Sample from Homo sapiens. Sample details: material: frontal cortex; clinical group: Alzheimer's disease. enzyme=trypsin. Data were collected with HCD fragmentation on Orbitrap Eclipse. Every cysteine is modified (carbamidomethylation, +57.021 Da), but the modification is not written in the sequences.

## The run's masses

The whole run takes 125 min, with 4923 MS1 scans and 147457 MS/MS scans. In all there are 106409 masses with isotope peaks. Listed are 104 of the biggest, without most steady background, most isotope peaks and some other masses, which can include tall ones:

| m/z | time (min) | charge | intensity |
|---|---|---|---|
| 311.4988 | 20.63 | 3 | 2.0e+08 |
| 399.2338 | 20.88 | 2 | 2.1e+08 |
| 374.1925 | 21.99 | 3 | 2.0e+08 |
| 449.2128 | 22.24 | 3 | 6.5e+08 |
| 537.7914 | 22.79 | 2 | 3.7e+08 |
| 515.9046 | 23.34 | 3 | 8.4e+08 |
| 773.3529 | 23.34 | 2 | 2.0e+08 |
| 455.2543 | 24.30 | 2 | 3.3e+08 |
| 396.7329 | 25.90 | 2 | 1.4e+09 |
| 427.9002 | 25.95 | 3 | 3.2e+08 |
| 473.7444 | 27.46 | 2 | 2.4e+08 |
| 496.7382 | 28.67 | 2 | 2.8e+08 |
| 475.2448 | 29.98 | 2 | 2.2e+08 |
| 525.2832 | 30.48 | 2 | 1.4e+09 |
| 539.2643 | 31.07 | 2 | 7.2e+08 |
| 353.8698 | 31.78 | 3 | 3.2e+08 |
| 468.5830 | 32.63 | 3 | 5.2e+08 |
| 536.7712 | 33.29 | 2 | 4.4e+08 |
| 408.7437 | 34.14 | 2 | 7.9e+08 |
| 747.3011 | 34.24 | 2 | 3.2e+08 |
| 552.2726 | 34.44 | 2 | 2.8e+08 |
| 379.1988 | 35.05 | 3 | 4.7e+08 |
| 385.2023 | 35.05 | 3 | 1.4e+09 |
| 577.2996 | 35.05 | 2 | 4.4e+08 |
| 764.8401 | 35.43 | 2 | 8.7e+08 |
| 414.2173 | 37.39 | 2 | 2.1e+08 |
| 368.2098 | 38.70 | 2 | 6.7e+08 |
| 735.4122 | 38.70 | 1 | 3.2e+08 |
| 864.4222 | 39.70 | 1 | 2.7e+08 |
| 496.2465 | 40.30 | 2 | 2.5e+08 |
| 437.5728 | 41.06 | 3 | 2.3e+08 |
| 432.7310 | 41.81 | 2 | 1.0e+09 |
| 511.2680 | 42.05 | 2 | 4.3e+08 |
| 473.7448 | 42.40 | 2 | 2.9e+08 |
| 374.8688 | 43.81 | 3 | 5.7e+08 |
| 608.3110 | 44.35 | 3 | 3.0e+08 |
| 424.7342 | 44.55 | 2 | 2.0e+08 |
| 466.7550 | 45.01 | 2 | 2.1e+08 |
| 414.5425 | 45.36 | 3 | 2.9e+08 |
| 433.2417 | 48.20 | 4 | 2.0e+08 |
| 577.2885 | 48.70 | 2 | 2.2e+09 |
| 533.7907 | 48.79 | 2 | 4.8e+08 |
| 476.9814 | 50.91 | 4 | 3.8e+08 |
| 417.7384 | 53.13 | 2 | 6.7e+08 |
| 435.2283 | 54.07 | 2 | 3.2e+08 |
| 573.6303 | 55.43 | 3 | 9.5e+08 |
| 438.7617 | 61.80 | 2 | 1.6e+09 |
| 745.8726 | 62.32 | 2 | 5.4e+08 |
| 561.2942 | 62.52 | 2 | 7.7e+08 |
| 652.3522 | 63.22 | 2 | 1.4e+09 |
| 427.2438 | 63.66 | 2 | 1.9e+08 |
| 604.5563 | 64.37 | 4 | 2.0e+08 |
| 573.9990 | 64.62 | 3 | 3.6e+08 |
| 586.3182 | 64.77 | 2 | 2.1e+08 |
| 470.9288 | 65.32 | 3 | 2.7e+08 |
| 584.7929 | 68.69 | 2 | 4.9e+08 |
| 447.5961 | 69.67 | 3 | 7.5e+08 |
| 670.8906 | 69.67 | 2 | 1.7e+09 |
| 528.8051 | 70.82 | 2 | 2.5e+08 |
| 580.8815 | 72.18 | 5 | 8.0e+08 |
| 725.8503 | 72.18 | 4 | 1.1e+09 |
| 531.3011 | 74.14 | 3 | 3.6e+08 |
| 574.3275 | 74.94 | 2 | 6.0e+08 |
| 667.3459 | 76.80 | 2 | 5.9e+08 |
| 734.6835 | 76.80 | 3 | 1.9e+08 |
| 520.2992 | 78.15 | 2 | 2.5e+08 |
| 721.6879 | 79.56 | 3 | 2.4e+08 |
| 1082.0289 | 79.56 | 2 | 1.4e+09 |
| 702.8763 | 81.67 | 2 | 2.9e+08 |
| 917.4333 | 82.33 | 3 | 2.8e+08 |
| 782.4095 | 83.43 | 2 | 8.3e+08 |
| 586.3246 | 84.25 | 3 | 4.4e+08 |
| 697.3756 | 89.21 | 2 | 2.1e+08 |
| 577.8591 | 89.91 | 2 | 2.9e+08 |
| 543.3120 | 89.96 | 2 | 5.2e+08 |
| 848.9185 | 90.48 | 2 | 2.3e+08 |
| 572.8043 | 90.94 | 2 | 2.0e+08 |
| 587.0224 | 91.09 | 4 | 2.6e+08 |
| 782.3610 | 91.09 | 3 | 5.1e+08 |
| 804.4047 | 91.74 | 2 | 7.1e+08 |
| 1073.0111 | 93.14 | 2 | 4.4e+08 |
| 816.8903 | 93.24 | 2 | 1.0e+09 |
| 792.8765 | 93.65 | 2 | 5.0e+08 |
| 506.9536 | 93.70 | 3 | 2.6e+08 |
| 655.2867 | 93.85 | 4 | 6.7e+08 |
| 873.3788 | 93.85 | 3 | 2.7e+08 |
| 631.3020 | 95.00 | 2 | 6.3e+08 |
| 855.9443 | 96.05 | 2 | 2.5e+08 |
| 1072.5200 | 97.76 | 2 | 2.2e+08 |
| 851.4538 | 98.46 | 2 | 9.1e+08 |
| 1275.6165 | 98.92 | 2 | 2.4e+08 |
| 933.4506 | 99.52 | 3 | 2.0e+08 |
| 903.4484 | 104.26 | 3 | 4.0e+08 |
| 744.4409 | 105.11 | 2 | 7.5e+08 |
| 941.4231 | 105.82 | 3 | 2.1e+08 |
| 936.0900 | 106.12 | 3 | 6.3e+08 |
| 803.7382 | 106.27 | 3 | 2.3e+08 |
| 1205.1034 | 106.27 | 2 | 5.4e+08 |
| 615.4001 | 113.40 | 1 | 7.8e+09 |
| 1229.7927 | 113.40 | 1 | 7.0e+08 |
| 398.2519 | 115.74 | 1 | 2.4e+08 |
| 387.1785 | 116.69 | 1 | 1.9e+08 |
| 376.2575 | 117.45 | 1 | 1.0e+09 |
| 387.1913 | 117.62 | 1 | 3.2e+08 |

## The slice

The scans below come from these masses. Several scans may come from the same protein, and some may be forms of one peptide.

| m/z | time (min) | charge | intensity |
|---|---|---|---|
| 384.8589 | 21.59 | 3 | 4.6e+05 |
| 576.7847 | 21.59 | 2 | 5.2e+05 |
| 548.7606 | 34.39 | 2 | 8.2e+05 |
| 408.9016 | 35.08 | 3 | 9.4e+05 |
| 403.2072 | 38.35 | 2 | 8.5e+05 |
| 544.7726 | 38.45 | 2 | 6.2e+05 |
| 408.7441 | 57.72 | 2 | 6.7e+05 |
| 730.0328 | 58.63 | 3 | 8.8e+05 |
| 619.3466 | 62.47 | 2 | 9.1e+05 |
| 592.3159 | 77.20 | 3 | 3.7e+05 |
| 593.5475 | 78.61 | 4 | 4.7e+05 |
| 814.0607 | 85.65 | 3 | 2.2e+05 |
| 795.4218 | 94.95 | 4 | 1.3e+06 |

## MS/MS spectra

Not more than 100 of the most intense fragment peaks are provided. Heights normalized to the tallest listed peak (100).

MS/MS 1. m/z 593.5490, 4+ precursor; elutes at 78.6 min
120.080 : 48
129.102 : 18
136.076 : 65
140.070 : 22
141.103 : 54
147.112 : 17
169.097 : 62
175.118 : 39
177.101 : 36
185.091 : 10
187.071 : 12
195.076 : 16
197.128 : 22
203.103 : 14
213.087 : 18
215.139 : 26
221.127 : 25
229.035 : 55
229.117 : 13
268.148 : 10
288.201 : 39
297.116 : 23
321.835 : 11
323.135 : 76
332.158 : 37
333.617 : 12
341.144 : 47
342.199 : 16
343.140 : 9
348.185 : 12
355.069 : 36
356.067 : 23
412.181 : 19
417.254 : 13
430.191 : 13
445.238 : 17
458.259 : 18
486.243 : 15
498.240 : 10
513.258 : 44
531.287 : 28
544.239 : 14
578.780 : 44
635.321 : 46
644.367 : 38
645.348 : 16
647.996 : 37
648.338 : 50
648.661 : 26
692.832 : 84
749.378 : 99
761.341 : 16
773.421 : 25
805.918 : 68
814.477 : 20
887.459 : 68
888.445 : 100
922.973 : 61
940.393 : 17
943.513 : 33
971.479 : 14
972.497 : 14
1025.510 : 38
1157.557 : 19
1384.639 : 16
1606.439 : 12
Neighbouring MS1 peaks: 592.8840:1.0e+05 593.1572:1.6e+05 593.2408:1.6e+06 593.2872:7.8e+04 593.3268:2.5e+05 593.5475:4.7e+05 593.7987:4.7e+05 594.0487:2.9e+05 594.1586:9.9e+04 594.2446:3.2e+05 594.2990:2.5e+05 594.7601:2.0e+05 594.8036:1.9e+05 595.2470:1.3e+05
Best hit: ETQAPAYLIDLMHDKNNEIR
Probability: 0.99
Protein: Kinesin-associated protein 3 (KIFAP3, Q92845)
Ions assigned: 136.076 Imm-Y, 141.103 internal AP-CO, 169.097 internal AP, 175.118 y1, 203.103 a2, 213.087 b2-H2O, 229.117 internal ID, 288.201 y2, 332.158 internal PAY, 341.144 b3-H2O, 342.199 internal LID, 412.181 b4-H2O, 417.254 y3, 430.191 b4, 513.258 y8 2+, 531.287 y4, 578.780 y9 2+, 635.321 y10 2+, 647.996 y16 3+, 692.832 y11 2+, 749.378 y12 2+, 761.341 b7, 773.421 y6, 805.918 y13 2+, 887.459 y14 2+, 888.445 y7, 922.973 y15 2+, 971.479 y16 2+, 1025.510 y8, 1384.639 y11

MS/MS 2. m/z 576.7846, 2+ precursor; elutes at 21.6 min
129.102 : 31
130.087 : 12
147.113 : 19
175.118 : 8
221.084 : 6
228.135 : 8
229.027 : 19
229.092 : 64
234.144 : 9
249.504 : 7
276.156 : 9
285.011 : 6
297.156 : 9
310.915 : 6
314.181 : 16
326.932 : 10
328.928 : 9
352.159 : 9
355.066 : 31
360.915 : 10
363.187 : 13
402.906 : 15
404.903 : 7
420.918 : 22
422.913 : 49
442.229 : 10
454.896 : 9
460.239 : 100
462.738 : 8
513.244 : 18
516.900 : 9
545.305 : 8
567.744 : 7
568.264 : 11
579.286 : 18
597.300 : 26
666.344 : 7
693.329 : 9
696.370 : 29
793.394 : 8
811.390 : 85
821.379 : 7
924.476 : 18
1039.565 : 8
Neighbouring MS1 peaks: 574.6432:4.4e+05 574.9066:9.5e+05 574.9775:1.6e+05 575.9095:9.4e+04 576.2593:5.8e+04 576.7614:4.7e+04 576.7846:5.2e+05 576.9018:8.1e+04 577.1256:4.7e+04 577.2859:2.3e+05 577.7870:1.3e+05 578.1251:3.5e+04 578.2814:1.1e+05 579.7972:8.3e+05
Best hit: GGNIDVHPSEK
Probability: 0.99
Protein: Kinesin-associated protein 3 (KIFAP3, Q92845)
Ions assigned: 129.102 y1-H2O, 130.087 y1-NH3, 147.113 y1, 228.135 internal NI, 229.092 b3, 276.156 y2, 352.159 internal DVH, 363.187 y3, 442.229 y4-H2O, 460.239 y4, 462.738 y8 2+, 568.264 prec-NH3 2+, 579.286 y5-H2O, 597.300 y5, 693.329 b7, 696.370 y6, 811.390 y7, 924.476 y8

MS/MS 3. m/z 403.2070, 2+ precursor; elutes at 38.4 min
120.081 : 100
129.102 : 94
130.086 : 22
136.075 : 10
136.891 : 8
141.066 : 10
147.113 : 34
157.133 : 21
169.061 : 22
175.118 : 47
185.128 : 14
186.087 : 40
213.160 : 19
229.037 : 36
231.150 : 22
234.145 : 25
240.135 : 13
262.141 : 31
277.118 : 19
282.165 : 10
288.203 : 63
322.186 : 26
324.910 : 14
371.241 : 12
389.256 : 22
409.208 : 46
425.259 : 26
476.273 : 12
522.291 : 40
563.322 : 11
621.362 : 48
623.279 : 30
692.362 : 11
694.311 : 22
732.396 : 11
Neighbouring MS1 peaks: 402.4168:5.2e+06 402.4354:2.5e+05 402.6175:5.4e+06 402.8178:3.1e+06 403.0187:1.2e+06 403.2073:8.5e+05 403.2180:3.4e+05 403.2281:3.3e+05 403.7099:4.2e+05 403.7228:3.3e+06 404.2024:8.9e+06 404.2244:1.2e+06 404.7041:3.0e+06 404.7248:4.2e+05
Best hit: unknown

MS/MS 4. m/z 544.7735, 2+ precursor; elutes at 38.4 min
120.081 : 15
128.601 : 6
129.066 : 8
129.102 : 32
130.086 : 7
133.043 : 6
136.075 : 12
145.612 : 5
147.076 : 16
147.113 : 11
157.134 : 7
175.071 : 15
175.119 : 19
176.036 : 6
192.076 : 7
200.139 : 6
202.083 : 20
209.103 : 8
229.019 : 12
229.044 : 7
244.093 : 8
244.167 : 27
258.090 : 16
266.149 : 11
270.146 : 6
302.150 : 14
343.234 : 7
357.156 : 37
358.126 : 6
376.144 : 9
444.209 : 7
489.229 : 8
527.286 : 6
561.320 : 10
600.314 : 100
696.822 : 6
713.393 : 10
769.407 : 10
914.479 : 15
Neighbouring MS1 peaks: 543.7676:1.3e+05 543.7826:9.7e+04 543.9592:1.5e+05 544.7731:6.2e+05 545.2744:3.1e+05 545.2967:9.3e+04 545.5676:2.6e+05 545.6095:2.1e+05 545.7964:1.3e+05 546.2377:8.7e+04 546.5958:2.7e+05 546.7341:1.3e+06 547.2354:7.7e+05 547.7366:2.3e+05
Best hit: SSSNIPCVPK
Probability: 0.99
Protein: E3 ubiquitin-protein ligase UBR3 (UBR3, Q6ZT12)
Ions assigned: 129.102 y1-H2O, 130.086 y1-NH3, 133.043 Imm-C(cam), 147.076 a2, 147.113 y1, 175.071 b2, 202.083 internal SN, 244.093 b3-H2O, 244.167 y2, 258.090 internal PC, 343.234 y3, 357.156 internal PCV, 376.144 b4, 489.229 b5, 600.314 y5, 713.393 y6, 914.479 y8

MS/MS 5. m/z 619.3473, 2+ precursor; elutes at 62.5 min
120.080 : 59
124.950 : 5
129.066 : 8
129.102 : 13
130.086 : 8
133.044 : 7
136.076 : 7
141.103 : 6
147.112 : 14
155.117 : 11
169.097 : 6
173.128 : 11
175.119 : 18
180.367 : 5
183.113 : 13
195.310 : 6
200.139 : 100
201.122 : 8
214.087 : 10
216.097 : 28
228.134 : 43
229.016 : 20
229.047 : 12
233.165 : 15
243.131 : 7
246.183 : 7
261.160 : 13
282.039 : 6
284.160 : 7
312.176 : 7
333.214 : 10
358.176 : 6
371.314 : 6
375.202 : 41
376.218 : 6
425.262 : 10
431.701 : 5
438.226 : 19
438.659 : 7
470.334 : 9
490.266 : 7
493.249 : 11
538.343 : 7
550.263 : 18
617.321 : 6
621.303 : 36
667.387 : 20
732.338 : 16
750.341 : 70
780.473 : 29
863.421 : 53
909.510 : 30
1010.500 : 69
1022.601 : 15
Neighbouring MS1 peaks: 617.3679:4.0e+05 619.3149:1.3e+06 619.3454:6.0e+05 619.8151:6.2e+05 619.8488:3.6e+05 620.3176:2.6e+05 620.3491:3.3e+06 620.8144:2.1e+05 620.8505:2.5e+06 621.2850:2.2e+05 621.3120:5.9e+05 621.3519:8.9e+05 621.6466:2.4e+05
Best hit: TNLELELIHR
Probability: 0.99
Protein: E3 ubiquitin-protein ligase UBR3 (UBR3, Q6ZT12)
Ions assigned: 175.119 y1, 216.097 b2, 312.176 y2, 425.262 y3, 538.343 y4, 667.387 y5, 780.473 y6, 909.510 y7, 1022.601 y8
Likely co-fragmented peptide: NLFIEAGCSVK (2+), giving 147.112 y1, 228.134 b2, 246.183 y2, 333.214 y3, 375.202 b3, 550.263 y5, 621.303 y6, 750.341 y7, 863.421 y8, 1010.500 y9

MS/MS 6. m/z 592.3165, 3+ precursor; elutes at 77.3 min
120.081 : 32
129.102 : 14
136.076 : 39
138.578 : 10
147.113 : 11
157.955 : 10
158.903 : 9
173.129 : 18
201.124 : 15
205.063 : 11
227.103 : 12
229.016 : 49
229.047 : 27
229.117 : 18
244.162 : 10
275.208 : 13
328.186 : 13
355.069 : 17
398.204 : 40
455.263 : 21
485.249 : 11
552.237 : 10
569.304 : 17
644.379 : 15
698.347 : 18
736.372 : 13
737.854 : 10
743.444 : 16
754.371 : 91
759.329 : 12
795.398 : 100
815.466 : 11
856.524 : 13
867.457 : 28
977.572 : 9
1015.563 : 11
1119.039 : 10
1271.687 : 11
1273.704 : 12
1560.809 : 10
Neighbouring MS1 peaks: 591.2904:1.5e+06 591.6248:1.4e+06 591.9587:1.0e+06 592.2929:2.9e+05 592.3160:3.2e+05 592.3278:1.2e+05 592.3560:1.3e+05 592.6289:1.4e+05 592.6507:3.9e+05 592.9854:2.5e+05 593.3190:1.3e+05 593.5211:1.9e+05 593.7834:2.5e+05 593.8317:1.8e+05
Best hit: THSSLLDLIPENPNPK
Probability: 0.99
Protein: E3 ubiquitin-protein ligase UBR3 (UBR3, Q6ZT12)
Ions assigned: 129.102 y1-H2O, 147.113 y1, 173.129 internal SL-CO, 201.124 internal SL, 227.103 internal PE, 229.117 internal LD, 244.162 y2, 398.204 y7 2+, 455.263 y4, 552.237 internal PENPN, 569.304 y5, 698.347 y6, 754.371 b7, 795.398 y7, 867.457 b8

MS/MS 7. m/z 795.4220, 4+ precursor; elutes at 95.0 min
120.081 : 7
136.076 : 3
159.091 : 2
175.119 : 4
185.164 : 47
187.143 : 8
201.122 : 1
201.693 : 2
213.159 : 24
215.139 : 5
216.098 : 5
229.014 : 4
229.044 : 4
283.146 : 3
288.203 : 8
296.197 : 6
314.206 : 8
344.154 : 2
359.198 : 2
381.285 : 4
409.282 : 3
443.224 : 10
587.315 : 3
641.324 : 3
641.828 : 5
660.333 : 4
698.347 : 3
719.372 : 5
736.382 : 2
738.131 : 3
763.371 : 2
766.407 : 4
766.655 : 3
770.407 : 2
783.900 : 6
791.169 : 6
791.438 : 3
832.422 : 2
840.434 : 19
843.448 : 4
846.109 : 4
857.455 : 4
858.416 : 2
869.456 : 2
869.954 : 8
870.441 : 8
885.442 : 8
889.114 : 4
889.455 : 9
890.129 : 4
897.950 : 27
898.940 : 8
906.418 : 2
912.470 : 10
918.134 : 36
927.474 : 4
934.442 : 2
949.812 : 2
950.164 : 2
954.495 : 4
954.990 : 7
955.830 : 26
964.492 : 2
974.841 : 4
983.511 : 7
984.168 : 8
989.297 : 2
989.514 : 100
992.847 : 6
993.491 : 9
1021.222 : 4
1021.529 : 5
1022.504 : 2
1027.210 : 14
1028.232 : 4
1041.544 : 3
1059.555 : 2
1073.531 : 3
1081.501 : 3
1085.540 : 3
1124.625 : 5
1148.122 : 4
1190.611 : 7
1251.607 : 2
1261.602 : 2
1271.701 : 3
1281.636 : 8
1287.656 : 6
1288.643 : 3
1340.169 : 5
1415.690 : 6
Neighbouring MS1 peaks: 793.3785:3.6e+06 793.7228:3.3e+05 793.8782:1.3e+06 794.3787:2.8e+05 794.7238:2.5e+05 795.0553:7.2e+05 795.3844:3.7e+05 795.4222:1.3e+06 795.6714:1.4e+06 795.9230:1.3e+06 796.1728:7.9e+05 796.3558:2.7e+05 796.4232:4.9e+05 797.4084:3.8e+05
Best hit: VLTLSERPLDFLDLERPPTTPQNEEIR
Probability: 0.99
Protein: Mitochondrial fission factor (MFF, Q9GZY8)
Ions assigned: 120.081 Imm-F, 175.119 y1, 185.164 a2, 187.143 internal LT-CO, 201.122 internal LS, 213.159 b2, 215.139 internal LT, 288.203 y2, 296.197 b3-H2O, 314.206 b3, 409.282 b4-H2O, 443.224 y7 2+, 641.324 y11 2+, 660.333 y5, 719.372 y12 2+, 783.900 y13 2+, 791.169 prec-NH3 4+, 840.434 y14 2+, 846.109 y21 3+, 885.442 y7, 889.114 y22 3+, 889.455 y22 3+ iso1, 897.950 y15 2+, 918.134 y23 3+, 954.495 y16 2+, 954.990 y16 2+ iso1, 955.830 y24 3+, 964.492 b25 3+, 989.514 y25 3+, 1027.210 y26 3+, 1085.540 y18 2+, 1124.625 b10, 1190.611 y20 2+, 1271.701 b11, 1281.636 y11

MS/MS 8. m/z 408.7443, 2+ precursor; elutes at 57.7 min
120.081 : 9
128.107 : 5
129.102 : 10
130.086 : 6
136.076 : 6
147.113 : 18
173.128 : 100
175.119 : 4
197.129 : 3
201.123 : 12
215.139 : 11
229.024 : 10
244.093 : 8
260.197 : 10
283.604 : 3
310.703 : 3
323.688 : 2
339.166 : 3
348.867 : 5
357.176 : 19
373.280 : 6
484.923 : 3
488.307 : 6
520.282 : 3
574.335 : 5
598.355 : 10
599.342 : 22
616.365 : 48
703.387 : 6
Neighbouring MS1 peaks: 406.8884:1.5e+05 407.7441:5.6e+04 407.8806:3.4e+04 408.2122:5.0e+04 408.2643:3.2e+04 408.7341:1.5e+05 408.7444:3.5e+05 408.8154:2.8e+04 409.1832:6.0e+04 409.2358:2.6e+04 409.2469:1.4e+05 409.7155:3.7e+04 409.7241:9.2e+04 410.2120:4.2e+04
Best hit: SIQDLIK
Probability: 0.98
Protein: E3 ubiquitin-protein ligase UBR3 (UBR3, Q6ZT12)
Ions assigned: 129.102 y1-H2O, 130.086 y1-NH3, 147.113 y1, 173.128 a2, 201.123 b2, 244.093 internal QD, 260.197 y2, 357.176 internal IQD, 373.280 y3, 488.307 y4, 598.355 y5-H2O, 599.342 y5-NH3, 616.365 y5

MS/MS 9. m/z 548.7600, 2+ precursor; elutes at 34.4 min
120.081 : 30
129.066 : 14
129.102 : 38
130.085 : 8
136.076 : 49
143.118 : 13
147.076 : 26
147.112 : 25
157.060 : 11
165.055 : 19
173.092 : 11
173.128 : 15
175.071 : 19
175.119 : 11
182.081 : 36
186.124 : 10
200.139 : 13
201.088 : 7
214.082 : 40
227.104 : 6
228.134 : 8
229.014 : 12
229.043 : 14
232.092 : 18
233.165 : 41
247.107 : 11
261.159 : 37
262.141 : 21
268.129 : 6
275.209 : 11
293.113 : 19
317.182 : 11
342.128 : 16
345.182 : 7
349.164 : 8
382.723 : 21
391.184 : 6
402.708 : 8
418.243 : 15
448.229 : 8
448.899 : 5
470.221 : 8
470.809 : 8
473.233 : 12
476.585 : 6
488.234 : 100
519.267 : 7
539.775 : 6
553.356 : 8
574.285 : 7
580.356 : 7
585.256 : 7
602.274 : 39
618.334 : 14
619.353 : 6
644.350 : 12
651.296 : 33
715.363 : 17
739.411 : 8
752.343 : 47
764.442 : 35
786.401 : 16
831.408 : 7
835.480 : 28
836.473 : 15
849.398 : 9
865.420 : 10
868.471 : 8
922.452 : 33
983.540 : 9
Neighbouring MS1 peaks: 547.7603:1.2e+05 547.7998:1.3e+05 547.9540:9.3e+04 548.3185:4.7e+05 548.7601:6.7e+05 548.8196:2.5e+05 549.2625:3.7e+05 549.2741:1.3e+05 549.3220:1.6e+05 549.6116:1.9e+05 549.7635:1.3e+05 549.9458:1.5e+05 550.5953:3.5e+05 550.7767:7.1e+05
Best hit: SSGLTYPEDK
Probability: 0.99
Protein: E3 ubiquitin-protein ligase UBR3 (UBR3, Q6ZT12)
Ions assigned: 129.102 y1-H2O, 130.085 y1-NH3, 136.076 Imm-Y, 147.076 a2, 147.112 y1, 157.060 b2-H2O, 175.071 b2, 214.082 b3-H2O, 232.092 b3, 262.141 y2, 342.128 internal PED, 391.184 y3, 470.221 y4-H2O, 488.234 y4, 651.296 y5, 752.343 y6, 865.420 y7, 922.452 y8

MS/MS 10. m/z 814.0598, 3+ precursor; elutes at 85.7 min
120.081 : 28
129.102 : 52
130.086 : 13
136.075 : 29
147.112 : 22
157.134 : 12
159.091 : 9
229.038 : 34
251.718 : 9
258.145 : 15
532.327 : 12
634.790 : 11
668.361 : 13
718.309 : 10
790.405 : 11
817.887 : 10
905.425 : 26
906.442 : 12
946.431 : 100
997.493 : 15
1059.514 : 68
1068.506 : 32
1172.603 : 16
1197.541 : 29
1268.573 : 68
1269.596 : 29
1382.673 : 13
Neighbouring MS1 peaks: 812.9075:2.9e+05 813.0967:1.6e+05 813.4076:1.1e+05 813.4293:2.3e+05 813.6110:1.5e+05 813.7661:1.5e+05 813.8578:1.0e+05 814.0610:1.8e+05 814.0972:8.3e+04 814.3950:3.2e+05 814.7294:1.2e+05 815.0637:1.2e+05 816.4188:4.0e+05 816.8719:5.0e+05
Best hit: KVCDNTLDIIAEYDEEWAKK
Probability: 0.99
Protein: Kinesin-associated protein 3 (KIFAP3, Q92845)
Ions assigned: 129.102 y1-H2O, 130.086 y1-NH3, 136.075 Imm-Y, 147.112 y1, 159.091 Imm-W, 532.327 y4, 634.790 y10 2+, 718.309 b6, 790.405 y6, 905.425 y7, 946.431 b8, 1059.514 b9, 1068.506 y8, 1172.603 b10, 1197.541 y9, 1268.573 y10

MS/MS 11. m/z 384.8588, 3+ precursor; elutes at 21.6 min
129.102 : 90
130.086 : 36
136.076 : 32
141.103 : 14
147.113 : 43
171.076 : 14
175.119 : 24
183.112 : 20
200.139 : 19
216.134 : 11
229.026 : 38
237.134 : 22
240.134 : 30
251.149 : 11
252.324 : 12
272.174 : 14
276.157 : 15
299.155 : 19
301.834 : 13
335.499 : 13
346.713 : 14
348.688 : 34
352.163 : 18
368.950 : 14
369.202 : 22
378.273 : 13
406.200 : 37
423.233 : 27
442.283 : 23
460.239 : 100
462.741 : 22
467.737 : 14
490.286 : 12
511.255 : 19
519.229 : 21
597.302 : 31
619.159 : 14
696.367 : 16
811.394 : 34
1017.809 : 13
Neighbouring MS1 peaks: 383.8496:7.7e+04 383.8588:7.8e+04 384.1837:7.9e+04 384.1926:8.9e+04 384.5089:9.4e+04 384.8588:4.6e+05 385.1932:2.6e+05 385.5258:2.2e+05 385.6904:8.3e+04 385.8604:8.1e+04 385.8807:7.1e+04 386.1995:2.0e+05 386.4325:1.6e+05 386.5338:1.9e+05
The same neutral mass as scan 2, at another charge and at about the same time. Recurring here: that scan's y1, y2, y4, y5, y6, y7 and y8 2+.
Best hit: GGNIDVHPSEK
Probability: 0.99
Protein: Kinesin-associated protein 3 (KIFAP3, Q92845)
Ions assigned: 129.102 y1-H2O, 130.086 y1-NH3, 147.113 y1, 237.134 internal VH, 276.157 y2, 299.155 y5 2+, 348.688 y6 2+, 352.163 internal DVH, 406.200 y7 2+, 460.239 y4, 462.741 y8 2+, 511.255 y9-NH3 2+, 597.302 y5, 696.367 y6, 811.394 y7

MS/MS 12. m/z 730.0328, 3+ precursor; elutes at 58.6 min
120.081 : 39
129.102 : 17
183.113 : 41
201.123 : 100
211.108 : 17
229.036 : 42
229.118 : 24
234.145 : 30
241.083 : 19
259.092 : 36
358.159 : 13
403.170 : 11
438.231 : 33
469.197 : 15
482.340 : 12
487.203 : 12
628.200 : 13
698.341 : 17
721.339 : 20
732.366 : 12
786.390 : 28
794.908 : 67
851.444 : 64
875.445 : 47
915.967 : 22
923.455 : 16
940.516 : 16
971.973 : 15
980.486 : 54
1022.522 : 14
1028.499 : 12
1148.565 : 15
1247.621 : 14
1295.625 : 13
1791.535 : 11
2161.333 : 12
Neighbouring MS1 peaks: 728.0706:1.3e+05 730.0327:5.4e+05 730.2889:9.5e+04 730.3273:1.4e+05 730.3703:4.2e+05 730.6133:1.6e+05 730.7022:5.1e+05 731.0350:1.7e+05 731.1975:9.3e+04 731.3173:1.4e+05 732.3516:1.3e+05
Best hit: EVEELQGRPGAFPSETNLSK
Probability: 0.90
Protein: E3 ubiquitin-protein ligase UBR3 (UBR3, Q6ZT12)
Ions assigned: 120.081 Imm-F, 129.102 y1-H2O, 201.123 a2, 211.108 b2-H2O, 229.118 b2, 234.145 y2, 241.083 internal EE-H2O, 259.092 internal EE, 358.159 b3, 438.231 y8 2+, 469.197 b4-H2O, 487.203 b4, 786.390 y15-NH3 2+, 794.908 y15 2+, 851.444 y16 2+, 875.445 y8, 915.967 y17 2+, 923.455 b8-H2O, 971.973 y18-NH3 2+, 980.486 y18 2+, 1022.522 y9, 1148.565 b11-H2O, 1247.621 y12, 1295.625 b12-H2O

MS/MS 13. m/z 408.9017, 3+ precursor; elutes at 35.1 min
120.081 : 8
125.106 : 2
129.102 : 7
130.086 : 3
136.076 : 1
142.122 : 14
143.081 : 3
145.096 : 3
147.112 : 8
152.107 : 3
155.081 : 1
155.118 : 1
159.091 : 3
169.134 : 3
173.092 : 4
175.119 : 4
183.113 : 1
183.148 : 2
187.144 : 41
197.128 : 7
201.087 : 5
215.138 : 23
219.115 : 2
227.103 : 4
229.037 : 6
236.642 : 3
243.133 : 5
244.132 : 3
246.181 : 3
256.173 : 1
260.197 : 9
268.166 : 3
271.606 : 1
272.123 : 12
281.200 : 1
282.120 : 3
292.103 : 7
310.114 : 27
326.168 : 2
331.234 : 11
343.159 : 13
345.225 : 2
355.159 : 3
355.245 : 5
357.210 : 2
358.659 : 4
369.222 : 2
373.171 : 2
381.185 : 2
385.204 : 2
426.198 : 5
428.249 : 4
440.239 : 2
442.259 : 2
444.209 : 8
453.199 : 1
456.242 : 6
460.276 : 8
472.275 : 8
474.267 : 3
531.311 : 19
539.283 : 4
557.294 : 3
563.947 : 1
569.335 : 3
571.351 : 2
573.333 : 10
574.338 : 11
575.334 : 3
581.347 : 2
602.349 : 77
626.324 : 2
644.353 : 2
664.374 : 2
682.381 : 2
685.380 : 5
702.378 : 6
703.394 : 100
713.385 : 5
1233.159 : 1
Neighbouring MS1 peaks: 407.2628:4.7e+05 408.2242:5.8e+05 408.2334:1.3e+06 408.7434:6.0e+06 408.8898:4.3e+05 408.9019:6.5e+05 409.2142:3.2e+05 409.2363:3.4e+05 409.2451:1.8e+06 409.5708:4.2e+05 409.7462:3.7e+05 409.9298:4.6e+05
Best hit: VRVPETAPEVK
Probability: 0.90
Protein: E3 ubiquitin-protein ligase UBR3 (UBR3, Q6ZT12)
Ions assigned: 120.081 b2-NH3 2+, 129.102 y1-H2O, 130.086 y1-NH3, 147.112 y1, 236.642 y4 2+, 246.181 y2, 256.173 b2, 355.245 b3, 357.210 y3-H2O, 472.275 y4, 581.347 b5, 644.353 y6, 664.374 b6-H2O, 682.381 b6
Likely co-fragmented peptide: ITAAEALK (2+), giving 215.138 b2, 260.197 y2, 331.234 y3, 460.276 y4, 531.311 y5, 557.294 b6, 602.349 y6, 703.394 y7

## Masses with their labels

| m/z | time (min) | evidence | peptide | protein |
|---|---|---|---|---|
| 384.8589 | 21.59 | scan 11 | GGNIDVHPSEK | KIFAP3 |
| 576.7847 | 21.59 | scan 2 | GGNIDVHPSEK | KIFAP3 |
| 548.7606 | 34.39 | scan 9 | SSGLTYPEDK | UBR3 |
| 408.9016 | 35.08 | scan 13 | VRVPETAPEVK | UBR3 |
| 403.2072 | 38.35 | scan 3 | unknown | - |
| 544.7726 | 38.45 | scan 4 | SSSNIPCVPK | UBR3 |
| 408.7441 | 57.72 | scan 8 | SIQDLIK | UBR3 |
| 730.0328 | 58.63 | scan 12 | EVEELQGRPGAFPSETNLSK | UBR3 |
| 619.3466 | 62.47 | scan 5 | TNLELELIHR | UBR3 |
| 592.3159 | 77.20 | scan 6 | THSSLLDLIPENPNPK | UBR3 |
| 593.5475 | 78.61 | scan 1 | ETQAPAYLIDLMHDKNNEIR | KIFAP3 |
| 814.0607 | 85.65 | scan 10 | KVCDNTLDIIAEYDEEWAKK | KIFAP3 |
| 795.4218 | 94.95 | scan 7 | VLTLSERPLDFLDLERPPTTPQNEEIR | MFF |

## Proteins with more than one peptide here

- Scans 1, 2, 10 and 11: 3 peptides of Kinesin-associated protein 3 (KIFAP3, Q92845). These scans cover residues 15-25 and 631-670 of its 792 residues.
- Scans 4, 5, 6, 8, 9, 12 and 13: 7 peptides of E3 ubiquitin-protein ligase UBR3 (UBR3, Q6ZT12). These scans cover residues 191-200, 302-311, 801-816, 1002-1012, 1391-1417 and 1457-1466 of its 1888 residues.